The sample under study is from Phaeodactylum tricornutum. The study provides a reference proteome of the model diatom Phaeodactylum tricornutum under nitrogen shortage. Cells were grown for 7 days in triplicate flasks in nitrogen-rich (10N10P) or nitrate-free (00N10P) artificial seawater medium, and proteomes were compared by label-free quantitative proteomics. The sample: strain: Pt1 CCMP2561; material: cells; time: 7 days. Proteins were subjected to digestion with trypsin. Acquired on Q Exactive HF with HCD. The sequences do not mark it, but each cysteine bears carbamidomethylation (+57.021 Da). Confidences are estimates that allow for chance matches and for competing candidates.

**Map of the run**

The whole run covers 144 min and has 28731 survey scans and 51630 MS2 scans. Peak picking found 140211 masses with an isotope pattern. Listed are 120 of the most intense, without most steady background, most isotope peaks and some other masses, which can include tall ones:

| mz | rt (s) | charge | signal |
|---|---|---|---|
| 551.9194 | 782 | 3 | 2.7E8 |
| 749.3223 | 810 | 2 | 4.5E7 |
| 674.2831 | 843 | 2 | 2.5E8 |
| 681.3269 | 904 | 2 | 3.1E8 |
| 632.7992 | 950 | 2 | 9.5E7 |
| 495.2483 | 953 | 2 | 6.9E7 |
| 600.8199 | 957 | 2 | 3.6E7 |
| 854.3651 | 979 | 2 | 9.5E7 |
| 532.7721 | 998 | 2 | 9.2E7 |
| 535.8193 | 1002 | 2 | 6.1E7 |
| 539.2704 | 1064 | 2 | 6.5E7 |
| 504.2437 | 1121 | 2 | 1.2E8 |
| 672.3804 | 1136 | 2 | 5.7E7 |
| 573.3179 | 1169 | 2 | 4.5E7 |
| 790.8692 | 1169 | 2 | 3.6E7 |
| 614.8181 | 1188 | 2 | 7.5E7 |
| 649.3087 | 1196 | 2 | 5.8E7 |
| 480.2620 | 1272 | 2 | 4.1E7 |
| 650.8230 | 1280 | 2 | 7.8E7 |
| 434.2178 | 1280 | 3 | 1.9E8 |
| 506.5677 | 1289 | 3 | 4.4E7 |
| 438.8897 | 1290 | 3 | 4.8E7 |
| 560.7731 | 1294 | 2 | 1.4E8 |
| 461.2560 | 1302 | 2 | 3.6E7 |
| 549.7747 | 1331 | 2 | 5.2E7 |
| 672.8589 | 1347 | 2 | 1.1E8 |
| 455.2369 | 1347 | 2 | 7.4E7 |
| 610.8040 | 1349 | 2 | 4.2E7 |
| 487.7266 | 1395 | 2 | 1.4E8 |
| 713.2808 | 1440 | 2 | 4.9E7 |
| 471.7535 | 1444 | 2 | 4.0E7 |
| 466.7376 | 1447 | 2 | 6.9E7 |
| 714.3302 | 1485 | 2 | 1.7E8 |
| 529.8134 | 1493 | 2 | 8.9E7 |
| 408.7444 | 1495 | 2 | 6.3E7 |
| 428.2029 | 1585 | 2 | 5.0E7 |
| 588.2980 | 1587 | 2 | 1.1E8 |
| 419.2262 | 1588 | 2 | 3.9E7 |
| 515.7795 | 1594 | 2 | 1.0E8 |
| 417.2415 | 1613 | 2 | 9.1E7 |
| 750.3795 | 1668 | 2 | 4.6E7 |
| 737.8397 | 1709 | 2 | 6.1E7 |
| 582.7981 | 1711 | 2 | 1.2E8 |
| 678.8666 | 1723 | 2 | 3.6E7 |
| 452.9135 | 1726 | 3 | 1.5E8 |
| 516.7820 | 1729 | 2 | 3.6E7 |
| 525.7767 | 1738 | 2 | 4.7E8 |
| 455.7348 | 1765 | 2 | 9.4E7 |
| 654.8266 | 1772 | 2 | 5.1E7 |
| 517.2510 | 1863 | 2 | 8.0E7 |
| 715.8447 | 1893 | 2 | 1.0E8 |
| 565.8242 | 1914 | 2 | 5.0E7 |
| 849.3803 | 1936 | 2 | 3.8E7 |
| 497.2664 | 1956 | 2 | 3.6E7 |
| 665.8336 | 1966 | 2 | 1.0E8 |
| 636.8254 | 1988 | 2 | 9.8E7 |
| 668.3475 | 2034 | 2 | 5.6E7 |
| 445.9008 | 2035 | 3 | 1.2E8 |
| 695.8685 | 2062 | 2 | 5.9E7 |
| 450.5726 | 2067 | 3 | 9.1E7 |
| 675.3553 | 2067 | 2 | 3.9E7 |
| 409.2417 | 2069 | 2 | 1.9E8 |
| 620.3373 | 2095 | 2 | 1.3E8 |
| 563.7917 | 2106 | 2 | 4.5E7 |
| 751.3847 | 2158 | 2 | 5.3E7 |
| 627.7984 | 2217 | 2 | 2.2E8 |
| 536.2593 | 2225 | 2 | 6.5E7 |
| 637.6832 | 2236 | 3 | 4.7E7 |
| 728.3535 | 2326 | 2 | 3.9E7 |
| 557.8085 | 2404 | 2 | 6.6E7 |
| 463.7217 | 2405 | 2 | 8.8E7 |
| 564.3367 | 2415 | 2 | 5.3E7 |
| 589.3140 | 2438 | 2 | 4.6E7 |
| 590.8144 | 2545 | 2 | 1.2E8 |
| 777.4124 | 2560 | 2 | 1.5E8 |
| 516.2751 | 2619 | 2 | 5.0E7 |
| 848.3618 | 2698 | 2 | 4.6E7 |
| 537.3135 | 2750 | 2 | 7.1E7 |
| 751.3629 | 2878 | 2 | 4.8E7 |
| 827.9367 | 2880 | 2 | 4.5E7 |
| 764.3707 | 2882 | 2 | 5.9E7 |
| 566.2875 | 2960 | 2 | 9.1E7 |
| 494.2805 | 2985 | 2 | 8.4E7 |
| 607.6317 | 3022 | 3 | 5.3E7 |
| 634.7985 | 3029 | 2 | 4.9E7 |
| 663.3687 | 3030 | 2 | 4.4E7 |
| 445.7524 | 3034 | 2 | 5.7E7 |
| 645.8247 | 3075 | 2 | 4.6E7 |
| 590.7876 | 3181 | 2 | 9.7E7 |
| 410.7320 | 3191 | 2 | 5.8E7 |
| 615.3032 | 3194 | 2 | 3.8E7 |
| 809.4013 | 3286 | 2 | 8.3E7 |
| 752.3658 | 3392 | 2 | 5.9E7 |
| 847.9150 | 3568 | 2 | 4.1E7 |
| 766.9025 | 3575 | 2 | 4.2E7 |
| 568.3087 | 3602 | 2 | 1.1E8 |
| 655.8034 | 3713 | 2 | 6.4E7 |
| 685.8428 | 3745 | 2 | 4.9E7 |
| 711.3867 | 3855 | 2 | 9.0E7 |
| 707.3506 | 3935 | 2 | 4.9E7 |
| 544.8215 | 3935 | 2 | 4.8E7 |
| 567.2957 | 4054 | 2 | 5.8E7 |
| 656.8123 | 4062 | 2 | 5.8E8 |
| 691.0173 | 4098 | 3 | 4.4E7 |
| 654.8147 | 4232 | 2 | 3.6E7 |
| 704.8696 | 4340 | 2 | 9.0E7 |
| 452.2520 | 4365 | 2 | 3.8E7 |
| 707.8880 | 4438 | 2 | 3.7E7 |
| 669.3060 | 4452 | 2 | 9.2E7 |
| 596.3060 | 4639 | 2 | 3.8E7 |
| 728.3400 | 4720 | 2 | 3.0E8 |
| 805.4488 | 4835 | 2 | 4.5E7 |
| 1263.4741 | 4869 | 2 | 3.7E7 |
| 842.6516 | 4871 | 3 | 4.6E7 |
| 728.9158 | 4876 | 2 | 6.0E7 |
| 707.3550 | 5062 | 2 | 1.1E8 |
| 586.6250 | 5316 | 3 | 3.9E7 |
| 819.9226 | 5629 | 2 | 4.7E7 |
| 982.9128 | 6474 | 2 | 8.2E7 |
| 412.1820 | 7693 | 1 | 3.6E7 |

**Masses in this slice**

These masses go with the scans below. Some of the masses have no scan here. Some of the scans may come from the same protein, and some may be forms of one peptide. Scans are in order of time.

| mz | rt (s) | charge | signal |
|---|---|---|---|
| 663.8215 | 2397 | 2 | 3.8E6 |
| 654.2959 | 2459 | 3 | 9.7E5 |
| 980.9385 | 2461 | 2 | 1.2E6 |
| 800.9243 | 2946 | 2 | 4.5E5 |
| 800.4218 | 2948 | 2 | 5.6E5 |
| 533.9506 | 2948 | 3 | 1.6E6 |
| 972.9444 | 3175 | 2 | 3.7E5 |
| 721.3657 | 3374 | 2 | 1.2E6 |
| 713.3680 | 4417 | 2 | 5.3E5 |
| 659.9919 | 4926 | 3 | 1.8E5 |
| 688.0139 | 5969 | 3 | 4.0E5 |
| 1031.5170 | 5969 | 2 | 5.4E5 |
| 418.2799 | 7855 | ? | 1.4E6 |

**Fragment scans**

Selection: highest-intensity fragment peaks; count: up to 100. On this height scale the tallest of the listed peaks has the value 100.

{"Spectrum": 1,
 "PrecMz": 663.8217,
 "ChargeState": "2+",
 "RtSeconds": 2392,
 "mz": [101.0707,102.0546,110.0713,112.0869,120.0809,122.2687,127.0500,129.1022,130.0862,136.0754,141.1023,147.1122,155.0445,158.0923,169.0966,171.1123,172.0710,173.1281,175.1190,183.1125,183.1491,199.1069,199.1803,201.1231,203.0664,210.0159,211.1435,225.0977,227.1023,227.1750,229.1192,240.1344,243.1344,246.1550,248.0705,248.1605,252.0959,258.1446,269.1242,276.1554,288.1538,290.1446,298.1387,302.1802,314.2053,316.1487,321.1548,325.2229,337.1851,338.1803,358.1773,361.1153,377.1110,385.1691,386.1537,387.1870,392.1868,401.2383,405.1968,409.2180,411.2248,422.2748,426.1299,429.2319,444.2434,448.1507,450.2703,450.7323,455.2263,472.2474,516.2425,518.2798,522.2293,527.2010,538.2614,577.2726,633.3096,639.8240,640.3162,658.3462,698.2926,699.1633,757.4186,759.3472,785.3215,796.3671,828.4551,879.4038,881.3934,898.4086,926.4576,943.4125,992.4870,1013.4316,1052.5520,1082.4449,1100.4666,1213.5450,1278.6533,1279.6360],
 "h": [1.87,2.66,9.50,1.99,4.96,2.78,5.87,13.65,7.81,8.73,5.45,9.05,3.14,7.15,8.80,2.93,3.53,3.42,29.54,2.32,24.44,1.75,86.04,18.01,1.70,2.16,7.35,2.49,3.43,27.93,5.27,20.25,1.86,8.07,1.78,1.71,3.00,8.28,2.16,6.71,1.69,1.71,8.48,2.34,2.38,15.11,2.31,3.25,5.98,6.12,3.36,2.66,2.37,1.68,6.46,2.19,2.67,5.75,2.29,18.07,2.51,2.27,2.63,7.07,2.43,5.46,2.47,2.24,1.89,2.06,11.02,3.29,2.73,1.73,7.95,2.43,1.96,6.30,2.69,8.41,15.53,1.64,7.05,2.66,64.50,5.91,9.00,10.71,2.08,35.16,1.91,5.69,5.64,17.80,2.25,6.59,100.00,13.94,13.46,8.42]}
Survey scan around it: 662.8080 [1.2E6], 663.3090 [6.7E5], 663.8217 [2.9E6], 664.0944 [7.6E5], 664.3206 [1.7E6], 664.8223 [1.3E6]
What each peak is:
imm. E: 102.0546
imm. R-NH3: 112.0869
imm. Y: 136.0754
y_1-NH3: 158.0923
LS-CO internal: 173.1281
y_1: 175.1190
LS-H2O internal: 183.1125
a_2: 199.1803
LS internal: 201.1231
SD internal: 203.0664
b_2: 227.1750
DI internal: 229.1192
SC internal: 248.0705
LSD-H2O internal: 298.1387
b_3: 314.2053
LSD internal: 316.1487
y_2-NH3: 321.1548
y_2: 338.1803
CEA internal: 361.1153
SCE internal: 377.1110
y_3-NH3: 392.1868
a_4: 401.2383
y_3: 409.2180
b_4-H2O: 411.2248
b_4: 429.2319
SCEA internal: 448.1507
y_4: 538.2614
y_5: 698.2926
y_6: 785.3215
y_7: 898.4086
y_8: 1013.4316
y_9-H2O: 1082.4449
y_9: 1100.4666
y_10: 1213.5450
Interpretation: ILSDISCEAYR (99%)
Protein: phosphoenolpyruvate carboxylase (ptpepc2, F1SXA2)

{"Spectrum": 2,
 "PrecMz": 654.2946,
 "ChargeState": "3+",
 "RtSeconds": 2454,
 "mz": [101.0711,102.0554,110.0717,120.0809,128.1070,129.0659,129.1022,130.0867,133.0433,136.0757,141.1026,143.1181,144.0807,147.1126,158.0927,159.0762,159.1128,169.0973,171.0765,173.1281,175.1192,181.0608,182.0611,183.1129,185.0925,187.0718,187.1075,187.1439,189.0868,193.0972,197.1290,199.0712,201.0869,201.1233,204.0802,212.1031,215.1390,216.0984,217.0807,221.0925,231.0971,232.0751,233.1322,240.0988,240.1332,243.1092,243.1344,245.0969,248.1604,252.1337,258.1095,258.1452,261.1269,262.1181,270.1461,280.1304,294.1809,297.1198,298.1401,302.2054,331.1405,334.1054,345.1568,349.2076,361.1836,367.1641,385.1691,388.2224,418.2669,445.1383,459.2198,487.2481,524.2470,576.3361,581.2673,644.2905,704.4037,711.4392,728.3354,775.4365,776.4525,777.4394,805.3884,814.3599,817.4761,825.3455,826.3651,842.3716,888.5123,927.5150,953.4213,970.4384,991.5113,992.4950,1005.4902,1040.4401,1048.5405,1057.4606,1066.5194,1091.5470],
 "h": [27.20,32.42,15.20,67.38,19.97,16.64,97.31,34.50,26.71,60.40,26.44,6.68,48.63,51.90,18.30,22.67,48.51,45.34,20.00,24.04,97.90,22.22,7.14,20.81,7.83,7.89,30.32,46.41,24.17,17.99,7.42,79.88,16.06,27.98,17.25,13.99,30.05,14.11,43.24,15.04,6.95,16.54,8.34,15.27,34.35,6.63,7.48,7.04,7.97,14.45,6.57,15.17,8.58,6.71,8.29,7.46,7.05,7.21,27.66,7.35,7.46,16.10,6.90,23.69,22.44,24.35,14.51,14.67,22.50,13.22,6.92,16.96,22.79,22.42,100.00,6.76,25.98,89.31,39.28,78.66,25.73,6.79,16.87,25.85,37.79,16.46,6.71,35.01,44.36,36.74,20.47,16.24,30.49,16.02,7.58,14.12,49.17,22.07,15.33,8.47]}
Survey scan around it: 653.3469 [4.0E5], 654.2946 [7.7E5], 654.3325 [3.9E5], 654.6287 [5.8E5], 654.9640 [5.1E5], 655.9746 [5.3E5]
What each peak is:
imm. Q: 101.0711
imm. E: 102.0554
imm. F: 120.0809
imm. Y: 136.0757
y_1-NH3: 158.0927
a_2: 173.1281
y_1: 175.1192
b_2-H2O: 183.1129
b_2: 201.1233
GEM(+15.99) internal: 334.1054
y_3: 361.1836
y_4: 524.2470
y_5: 581.2673
b_6: 644.2905
y_6: 728.3354
y_7-NH3: 825.3455
y_7: 842.3716
y_8: 970.4384
y_9-NH3: 1040.4401
y_9: 1057.4606
Interpretation: VTEQGEM(+15.99)ISQNFGYADR (99%)
Protein: phosphoenolpyruvate carboxylase (ptpepc2, F1SXA2)

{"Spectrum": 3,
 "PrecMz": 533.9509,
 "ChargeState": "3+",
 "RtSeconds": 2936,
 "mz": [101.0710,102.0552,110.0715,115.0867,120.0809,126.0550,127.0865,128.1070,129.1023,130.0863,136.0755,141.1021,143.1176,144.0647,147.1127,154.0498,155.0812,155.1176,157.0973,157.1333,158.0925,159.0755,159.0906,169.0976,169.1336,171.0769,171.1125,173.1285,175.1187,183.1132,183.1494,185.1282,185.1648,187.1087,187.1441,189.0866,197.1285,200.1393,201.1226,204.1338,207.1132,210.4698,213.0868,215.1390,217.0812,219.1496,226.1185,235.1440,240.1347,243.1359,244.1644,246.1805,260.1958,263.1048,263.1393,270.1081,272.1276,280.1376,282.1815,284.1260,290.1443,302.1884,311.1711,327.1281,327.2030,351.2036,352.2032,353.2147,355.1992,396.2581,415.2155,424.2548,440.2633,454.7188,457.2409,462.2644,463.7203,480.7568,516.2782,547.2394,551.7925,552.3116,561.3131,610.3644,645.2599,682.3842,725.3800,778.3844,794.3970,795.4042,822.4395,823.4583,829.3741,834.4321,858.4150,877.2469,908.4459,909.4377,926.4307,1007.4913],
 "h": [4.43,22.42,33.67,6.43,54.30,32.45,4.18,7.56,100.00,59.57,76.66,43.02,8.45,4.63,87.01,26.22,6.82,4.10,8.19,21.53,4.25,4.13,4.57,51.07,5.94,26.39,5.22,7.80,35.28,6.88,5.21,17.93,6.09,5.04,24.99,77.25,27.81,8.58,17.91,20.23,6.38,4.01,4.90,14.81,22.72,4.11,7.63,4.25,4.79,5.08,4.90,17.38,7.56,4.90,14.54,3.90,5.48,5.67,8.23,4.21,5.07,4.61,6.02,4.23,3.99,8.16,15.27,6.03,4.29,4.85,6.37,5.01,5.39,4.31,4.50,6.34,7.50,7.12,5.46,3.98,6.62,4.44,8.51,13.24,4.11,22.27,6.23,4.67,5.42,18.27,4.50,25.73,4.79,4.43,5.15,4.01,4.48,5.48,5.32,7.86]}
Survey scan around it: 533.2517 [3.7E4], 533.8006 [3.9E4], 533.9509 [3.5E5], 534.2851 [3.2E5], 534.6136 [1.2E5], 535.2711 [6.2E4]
What each peak is:
imm. E: 102.0552
imm. H: 110.0715
y_1-H2O: 129.1023
y_1-NH3: 130.0863
imm. Y: 136.0755
y_1: 147.1127
a_2: 189.0866
b_2: 217.0812
y_2: 246.1805
AAH internal: 280.1376
PAI internal: 282.1815
AIAA internal: 327.2030
PAIA internal: 353.2147
DSVL internal: 415.2155
PAIAA internal: 424.2548
y_8^2: 480.7568
y_9^2: 516.2782
y_10^2: 551.7925
PAIAAH internal: 561.3131
y_7: 823.4583
Interpretation: SEPAIAAHYDSVLVK (90%)
Protein: phosphoenolpyruvate carboxylase (ptpepc2, F1SXA2)

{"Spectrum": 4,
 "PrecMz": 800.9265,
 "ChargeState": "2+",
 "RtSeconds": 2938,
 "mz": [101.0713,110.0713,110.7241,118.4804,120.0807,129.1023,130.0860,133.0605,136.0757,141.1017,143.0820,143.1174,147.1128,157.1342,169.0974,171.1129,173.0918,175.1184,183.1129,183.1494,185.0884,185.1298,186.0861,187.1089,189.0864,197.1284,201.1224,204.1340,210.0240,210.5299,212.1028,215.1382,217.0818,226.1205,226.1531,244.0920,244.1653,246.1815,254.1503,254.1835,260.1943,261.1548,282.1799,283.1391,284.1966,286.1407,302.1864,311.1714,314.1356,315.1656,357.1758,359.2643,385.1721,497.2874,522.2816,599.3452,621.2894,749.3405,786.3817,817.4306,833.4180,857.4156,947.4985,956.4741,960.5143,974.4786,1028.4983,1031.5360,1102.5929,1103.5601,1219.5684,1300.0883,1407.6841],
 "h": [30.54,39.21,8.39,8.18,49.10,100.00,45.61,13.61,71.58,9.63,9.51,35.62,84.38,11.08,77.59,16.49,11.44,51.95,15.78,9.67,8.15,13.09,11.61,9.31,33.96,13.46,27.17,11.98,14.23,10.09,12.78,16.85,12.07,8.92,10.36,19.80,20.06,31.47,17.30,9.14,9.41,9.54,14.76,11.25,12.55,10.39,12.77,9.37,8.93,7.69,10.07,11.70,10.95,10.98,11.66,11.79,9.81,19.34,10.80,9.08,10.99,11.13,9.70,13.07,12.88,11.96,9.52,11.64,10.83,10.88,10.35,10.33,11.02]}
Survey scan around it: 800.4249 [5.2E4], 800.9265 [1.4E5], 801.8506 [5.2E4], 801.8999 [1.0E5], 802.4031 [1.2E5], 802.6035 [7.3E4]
What each peak is:
imm. H: 110.0713
y_1-H2O: 129.1023
y_1-NH3: 130.0860
imm. Y: 136.0757
y_1: 147.1128
a_2: 189.0864
b_2: 217.0818
y_2: 246.1815
PAI internal: 282.1799
a_3: 286.1407
b_3: 314.1356
a_4: 357.1758
y_3: 359.2643
b_4: 385.1721
b_12^2: 621.2894
y_8: 960.5143
y_10: 1102.5929
Interpretation: SEPAIAAHYDSVLVK as its M+1 isotope (99%)
Protein: phosphoenolpyruvate carboxylase (ptpepc2, F1SXA2)

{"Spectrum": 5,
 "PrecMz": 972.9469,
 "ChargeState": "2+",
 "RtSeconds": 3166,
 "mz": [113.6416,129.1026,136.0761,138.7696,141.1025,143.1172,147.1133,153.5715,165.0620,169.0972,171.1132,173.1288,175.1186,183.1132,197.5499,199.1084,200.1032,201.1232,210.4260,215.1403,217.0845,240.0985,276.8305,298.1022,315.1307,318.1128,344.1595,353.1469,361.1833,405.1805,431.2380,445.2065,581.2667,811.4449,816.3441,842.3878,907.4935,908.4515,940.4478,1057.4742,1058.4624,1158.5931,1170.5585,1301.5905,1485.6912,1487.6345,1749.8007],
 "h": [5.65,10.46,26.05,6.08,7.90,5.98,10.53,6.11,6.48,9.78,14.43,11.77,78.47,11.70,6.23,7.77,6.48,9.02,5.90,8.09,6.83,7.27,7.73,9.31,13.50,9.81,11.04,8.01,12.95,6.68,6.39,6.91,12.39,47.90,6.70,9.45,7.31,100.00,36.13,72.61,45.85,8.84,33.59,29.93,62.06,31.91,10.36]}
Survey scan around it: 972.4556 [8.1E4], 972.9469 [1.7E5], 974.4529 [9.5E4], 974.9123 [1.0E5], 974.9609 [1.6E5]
Relative to scan 2, this peptide measures about 15.98 Da lighter. Recurring here: that scan's b_2, y_1, y_3, y_5, y_7 and y_9.
What each peak is:
imm. Y: 136.0761
a_2: 173.1288
y_1: 175.1186
b_2-H2O: 183.1132
b_2: 201.1232
EQG internal: 315.1307
GEM internal: 318.1128
y_3-NH3: 344.1595
y_3: 361.1833
y_5: 581.2667
y_7: 842.3878
y_9: 1057.4742
y_10: 1170.5585
y_11: 1301.5905
Interpretation: VTEQGEMISQNFGYADR (90%)
Protein: phosphoenolpyruvate carboxylase (ptpepc2, F1SXA2)

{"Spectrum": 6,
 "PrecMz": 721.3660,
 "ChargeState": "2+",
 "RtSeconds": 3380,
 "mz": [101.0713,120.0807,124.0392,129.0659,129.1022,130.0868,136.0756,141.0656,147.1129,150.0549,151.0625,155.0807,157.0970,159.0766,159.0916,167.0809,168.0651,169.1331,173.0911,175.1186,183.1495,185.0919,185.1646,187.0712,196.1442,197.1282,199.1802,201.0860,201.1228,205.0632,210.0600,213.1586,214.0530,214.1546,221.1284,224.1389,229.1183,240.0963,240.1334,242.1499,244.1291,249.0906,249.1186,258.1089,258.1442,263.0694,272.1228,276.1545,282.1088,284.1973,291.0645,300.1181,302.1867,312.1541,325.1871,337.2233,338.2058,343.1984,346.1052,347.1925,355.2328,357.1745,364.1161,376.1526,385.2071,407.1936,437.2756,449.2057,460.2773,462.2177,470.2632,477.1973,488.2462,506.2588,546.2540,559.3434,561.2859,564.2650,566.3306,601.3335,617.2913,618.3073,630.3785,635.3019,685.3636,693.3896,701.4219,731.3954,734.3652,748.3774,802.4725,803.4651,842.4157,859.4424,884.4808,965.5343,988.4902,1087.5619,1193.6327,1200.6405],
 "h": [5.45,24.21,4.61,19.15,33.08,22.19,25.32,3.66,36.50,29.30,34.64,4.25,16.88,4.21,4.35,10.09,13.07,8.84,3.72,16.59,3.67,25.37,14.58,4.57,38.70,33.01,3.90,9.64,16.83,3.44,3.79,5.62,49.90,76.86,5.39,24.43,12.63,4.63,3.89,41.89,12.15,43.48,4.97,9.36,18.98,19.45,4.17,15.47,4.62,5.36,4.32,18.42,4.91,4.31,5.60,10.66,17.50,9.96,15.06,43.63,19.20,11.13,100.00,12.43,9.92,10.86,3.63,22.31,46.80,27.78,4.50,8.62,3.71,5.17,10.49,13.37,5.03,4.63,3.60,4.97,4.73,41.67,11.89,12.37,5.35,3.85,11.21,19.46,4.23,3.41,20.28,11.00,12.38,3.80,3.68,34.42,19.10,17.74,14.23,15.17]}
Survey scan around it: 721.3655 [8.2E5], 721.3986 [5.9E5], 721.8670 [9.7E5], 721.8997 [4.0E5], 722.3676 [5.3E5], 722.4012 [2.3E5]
What each peak is:
y_1-H2O: 129.1022
y_1-NH3: 130.0868
imm. Y: 136.0756
y_1: 147.1129
b_2-CH4SO: 185.0919
TAA internal: 244.1291
b_2: 249.0906
y_2-H2O: 258.1442
y_2: 276.1545
AVL internal: 284.1973
b_3-CH4SO: 300.1181
TAAV internal: 343.1984
b_3-H2O: 346.1052
y_3: 347.1925
b_3: 364.1161
M(+15.99)DI internal: 376.1526
YTAA internal: 407.1936
a_4: 449.2057
y_4: 460.2773
b_4: 477.1973
y_5: 559.3434
y_6: 630.3785
y_7: 701.4219
y_8: 802.4725
y_9: 965.5343
y_11: 1193.6327
Interpretation: TM(+15.99)DIYTAAVLAEK (99%)
Protein: phosphoenolpyruvate carboxylase (ptpepc2, F1SXA2)
Probably co-isolated: QIIVEQLGVDAEK [z=2] - b_2 242.1499, b_3 355.2328, y_4 462.2177, y_5 561.2859, y_6 618.3073, y_7 731.3954, y_9 988.4902, y_10 1087.5619, y_11 1200.6405

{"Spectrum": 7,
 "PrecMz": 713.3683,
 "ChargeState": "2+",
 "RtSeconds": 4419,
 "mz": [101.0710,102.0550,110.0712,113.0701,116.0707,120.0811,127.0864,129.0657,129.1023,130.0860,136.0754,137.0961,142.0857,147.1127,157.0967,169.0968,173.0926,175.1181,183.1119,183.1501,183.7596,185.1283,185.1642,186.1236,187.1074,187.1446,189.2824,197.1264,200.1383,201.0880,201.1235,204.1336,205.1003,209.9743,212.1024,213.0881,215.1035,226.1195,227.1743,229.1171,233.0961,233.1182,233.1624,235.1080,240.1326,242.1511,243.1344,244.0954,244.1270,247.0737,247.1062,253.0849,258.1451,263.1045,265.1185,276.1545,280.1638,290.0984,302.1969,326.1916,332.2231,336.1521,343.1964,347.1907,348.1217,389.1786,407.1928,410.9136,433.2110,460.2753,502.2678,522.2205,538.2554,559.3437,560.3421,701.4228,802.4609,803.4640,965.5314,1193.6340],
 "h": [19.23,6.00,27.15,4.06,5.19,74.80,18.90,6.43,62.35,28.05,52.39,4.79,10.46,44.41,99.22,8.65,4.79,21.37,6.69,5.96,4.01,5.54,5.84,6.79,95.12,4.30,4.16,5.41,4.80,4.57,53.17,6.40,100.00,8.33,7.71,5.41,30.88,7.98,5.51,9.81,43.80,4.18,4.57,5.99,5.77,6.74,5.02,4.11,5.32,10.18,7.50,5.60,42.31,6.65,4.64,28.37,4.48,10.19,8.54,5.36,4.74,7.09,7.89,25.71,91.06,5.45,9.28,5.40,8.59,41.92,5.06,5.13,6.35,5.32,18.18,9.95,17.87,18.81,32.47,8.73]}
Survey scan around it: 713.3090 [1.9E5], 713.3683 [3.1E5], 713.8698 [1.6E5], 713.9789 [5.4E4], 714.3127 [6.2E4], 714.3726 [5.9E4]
Against scan 6, this peptide measures about 16.00 Da lighter. Recurring here: scan 6's y_2, y_3, y_4, y_5, y_7, y_8, y_9 and y_11. Moved by the same mass: scan 6's b_2 to 233.0961, b_3 to 348.1217.
What each peak is:
imm. E: 102.0550
y_1-H2O: 129.1023
y_1-NH3: 130.0860
imm. Y: 136.0754
y_1: 147.1127
a_2: 205.1003
TAA-H2O internal: 226.1195
b_2: 233.0961
AAV internal: 242.1511
TAA internal: 244.1270
y_2-H2O: 258.1451
y_2: 276.1545
YTA internal: 336.1521
TAAV internal: 343.1964
y_3: 347.1907
b_3: 348.1217
YTAA internal: 407.1928
y_4: 460.2753
y_5: 559.3437
y_7: 701.4228
y_8: 802.4609
y_9: 965.5314
y_11: 1193.6340
Interpretation: TMDIYTAAVLAEK (99%)
Protein: phosphoenolpyruvate carboxylase (ptpepc2, F1SXA2)

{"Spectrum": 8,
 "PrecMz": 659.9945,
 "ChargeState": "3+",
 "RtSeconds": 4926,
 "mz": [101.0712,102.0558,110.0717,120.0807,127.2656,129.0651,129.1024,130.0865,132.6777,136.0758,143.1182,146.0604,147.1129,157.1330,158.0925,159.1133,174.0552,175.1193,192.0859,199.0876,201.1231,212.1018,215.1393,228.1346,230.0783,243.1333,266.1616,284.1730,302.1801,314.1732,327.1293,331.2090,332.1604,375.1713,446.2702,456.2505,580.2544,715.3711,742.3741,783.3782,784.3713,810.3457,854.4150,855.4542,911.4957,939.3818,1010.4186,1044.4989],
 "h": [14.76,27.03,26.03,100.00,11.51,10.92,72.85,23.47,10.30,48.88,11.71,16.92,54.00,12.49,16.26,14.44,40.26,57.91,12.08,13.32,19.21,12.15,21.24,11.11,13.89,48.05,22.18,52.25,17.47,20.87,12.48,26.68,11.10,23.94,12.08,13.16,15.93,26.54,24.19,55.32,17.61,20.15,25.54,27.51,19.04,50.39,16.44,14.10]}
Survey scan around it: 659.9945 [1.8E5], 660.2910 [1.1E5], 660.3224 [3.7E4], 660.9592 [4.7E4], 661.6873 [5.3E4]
What each peak is:
imm. Q: 101.0712
imm. E: 102.0558
imm. H: 110.0717
y_1-H2O: 129.1024
y_1-NH3: 130.0865
y_1: 147.1129
y_2-H2O: 266.1616
y_2: 284.1730
y_5^2: 314.1732
b_5: 580.2544
y_6: 742.3741
b_14^2: 783.3782
b_7: 810.3457
y_7: 855.4542
b_8: 939.3818
b_9: 1010.4186
Interpretation: (-17.03)-QLHM(+15.99)ATEEAILDLTEHK (99%)
Protein: phosphoenolpyruvate carboxylase (ptpepc2, F1SXA2)

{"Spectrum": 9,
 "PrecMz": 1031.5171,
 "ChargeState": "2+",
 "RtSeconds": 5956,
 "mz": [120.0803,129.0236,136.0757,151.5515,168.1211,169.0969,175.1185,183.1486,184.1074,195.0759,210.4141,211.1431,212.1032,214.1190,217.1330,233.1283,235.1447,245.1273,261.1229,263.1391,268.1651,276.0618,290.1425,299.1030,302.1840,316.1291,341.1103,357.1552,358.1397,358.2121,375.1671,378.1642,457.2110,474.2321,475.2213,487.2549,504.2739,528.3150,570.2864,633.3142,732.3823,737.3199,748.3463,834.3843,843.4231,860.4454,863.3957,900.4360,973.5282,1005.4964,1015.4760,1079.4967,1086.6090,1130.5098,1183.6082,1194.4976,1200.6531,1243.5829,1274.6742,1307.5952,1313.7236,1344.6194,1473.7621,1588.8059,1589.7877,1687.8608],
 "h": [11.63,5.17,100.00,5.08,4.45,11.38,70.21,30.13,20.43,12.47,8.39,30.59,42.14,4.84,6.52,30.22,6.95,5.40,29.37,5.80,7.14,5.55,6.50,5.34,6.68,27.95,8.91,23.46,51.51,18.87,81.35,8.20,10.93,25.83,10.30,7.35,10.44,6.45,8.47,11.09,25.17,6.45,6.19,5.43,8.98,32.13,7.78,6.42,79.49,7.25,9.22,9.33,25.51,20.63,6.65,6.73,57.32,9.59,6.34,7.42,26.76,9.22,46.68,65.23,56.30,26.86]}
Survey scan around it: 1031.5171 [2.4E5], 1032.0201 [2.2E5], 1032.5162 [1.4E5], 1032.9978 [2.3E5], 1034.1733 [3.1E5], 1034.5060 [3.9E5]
What each peak is:
imm. Y: 136.0757
y_1: 175.1185
a_2: 184.1074
b_2-NH3: 195.0759
b_2: 212.1032
PY-CO internal: 233.1283
YV-CO internal: 235.1447
PY internal: 261.1229
YV internal: 263.1391
DC internal: 276.0618
y_2: 290.1425
b_3-H2O: 357.1552
b_3-NH3: 358.1397
b_3: 375.1671
YVD internal: 378.1642
b_4-NH3: 457.2110
b_4: 474.2321
y_4-NH3: 487.2549
y_4: 504.2739
y_5: 633.3142
y_6: 732.3823
y_7-NH3: 843.4231
y_7: 860.4454
y_8: 973.5282
y_9: 1086.6090
y_10-NH3: 1183.6082
y_10: 1200.6531
y_11: 1313.7236
y_12: 1473.7621
y_13: 1588.8059
y_14: 1687.8608
Interpretation: NPYVDCLNILQVETLDR (99%)
Protein: phosphoenolpyruvate carboxylase (ptpepc2, F1SXA2)

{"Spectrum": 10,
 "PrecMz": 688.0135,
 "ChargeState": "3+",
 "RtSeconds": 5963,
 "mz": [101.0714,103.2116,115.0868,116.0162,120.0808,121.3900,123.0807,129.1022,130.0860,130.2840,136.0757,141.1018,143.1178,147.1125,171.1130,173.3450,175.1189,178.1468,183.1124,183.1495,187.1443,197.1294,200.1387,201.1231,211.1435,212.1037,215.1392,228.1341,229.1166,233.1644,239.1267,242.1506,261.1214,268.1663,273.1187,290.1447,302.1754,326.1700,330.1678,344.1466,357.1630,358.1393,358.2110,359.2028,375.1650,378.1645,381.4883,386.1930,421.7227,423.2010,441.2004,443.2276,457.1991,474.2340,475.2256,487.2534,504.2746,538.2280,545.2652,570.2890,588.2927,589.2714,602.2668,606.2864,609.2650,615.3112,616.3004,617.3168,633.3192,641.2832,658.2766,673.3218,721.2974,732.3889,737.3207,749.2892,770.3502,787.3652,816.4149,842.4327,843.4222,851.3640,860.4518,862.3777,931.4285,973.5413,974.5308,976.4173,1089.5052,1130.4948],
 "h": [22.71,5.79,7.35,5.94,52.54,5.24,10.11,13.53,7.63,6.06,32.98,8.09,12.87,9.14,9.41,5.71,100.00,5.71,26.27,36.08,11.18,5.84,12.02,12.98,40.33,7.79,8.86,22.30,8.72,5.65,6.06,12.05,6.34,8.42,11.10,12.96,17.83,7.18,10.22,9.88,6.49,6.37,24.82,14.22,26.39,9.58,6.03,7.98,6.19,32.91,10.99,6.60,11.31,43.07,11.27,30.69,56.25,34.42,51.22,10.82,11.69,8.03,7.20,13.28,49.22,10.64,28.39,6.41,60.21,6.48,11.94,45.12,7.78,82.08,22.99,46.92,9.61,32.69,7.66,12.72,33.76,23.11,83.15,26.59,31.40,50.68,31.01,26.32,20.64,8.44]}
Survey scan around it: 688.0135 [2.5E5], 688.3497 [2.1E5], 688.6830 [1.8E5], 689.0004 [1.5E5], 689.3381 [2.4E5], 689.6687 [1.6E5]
Same neutral mass as scan 9, in a different charge state and at about the same time. Recurring here: scan 9's b_4, y_1, y_2, y_4, y_5, y_6, y_7 and y_8.
What each peak is:
imm. Q: 101.0714
imm. Y: 136.0757
y_1: 175.1189
TL-CO internal: 187.1443
TL-H2O internal: 197.1294
LN-CO internal: 200.1387
VE-CO internal: 201.1231
b_2: 212.1037
TL internal: 215.1392
LN internal: 228.1341
VE internal: 229.1166
LQ internal: 242.1506
PY internal: 261.1214
y_2-NH3: 273.1187
y_2: 290.1447
VET internal: 330.1678
b_3-NH3: 358.1393
b_3: 375.1650
YVD internal: 378.1645
y_7-H2O^2: 421.7227
b_4-NH3: 457.1991
b_4: 474.2340
y_4-NH3: 487.2534
y_4: 504.2746
b_5: 589.2714
y_5-H2O: 615.3112
y_5-NH3: 616.3004
y_5: 633.3192
a_6: 721.2974
y_6: 732.3889
b_6: 749.2892
y_7-H2O: 842.4327
y_7-NH3: 843.4222
y_7: 860.4518
b_7: 862.3777
y_8: 973.5413
b_8: 976.4173
b_9: 1089.5052
Interpretation: NPYVDCLNILQVETLDR (99%)
Protein: phosphoenolpyruvate carboxylase (ptpepc2, F1SXA2)

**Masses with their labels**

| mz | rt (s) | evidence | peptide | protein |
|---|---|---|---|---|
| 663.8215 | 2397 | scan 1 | ILSDISCEAYR | ptpepc2 |
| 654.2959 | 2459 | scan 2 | VTEQGEM(+15.99)ISQNFGYADR | ptpepc2 |
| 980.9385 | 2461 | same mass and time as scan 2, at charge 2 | VTEQGEM(+15.99)ISQNFGYADR | ptpepc2 |
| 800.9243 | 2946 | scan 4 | SEPAIAAHYDSVLVK as its M+1 isotope | ptpepc2 |
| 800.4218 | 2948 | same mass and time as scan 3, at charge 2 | SEPAIAAHYDSVLVK | ptpepc2 |
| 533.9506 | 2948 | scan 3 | SEPAIAAHYDSVLVK | ptpepc2 |
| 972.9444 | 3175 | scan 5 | VTEQGEMISQNFGYADR | ptpepc2 |
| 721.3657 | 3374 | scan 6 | TM(+15.99)DIYTAAVLAEK | ptpepc2 |
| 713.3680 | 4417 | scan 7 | TMDIYTAAVLAEK | ptpepc2 |
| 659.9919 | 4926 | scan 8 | (-17.03)-QLHM(+15.99)ATEEAILDLTEHK | ptpepc2 |
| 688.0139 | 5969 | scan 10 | NPYVDCLNILQVETLDR | ptpepc2 |
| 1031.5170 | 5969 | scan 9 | NPYVDCLNILQVETLDR | ptpepc2 |
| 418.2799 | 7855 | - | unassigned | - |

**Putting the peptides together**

- Scans 1, 2, 3, 4, 5, 6, 7, 8, 9 and 10: 6 peptides of phosphoenolpyruvate carboxylase (ptpepc2, F1SXA2). These scans cover residues 737-753, 757-769, 786-796, 901-915, 928-944 and 961-977 of its 1009 residues.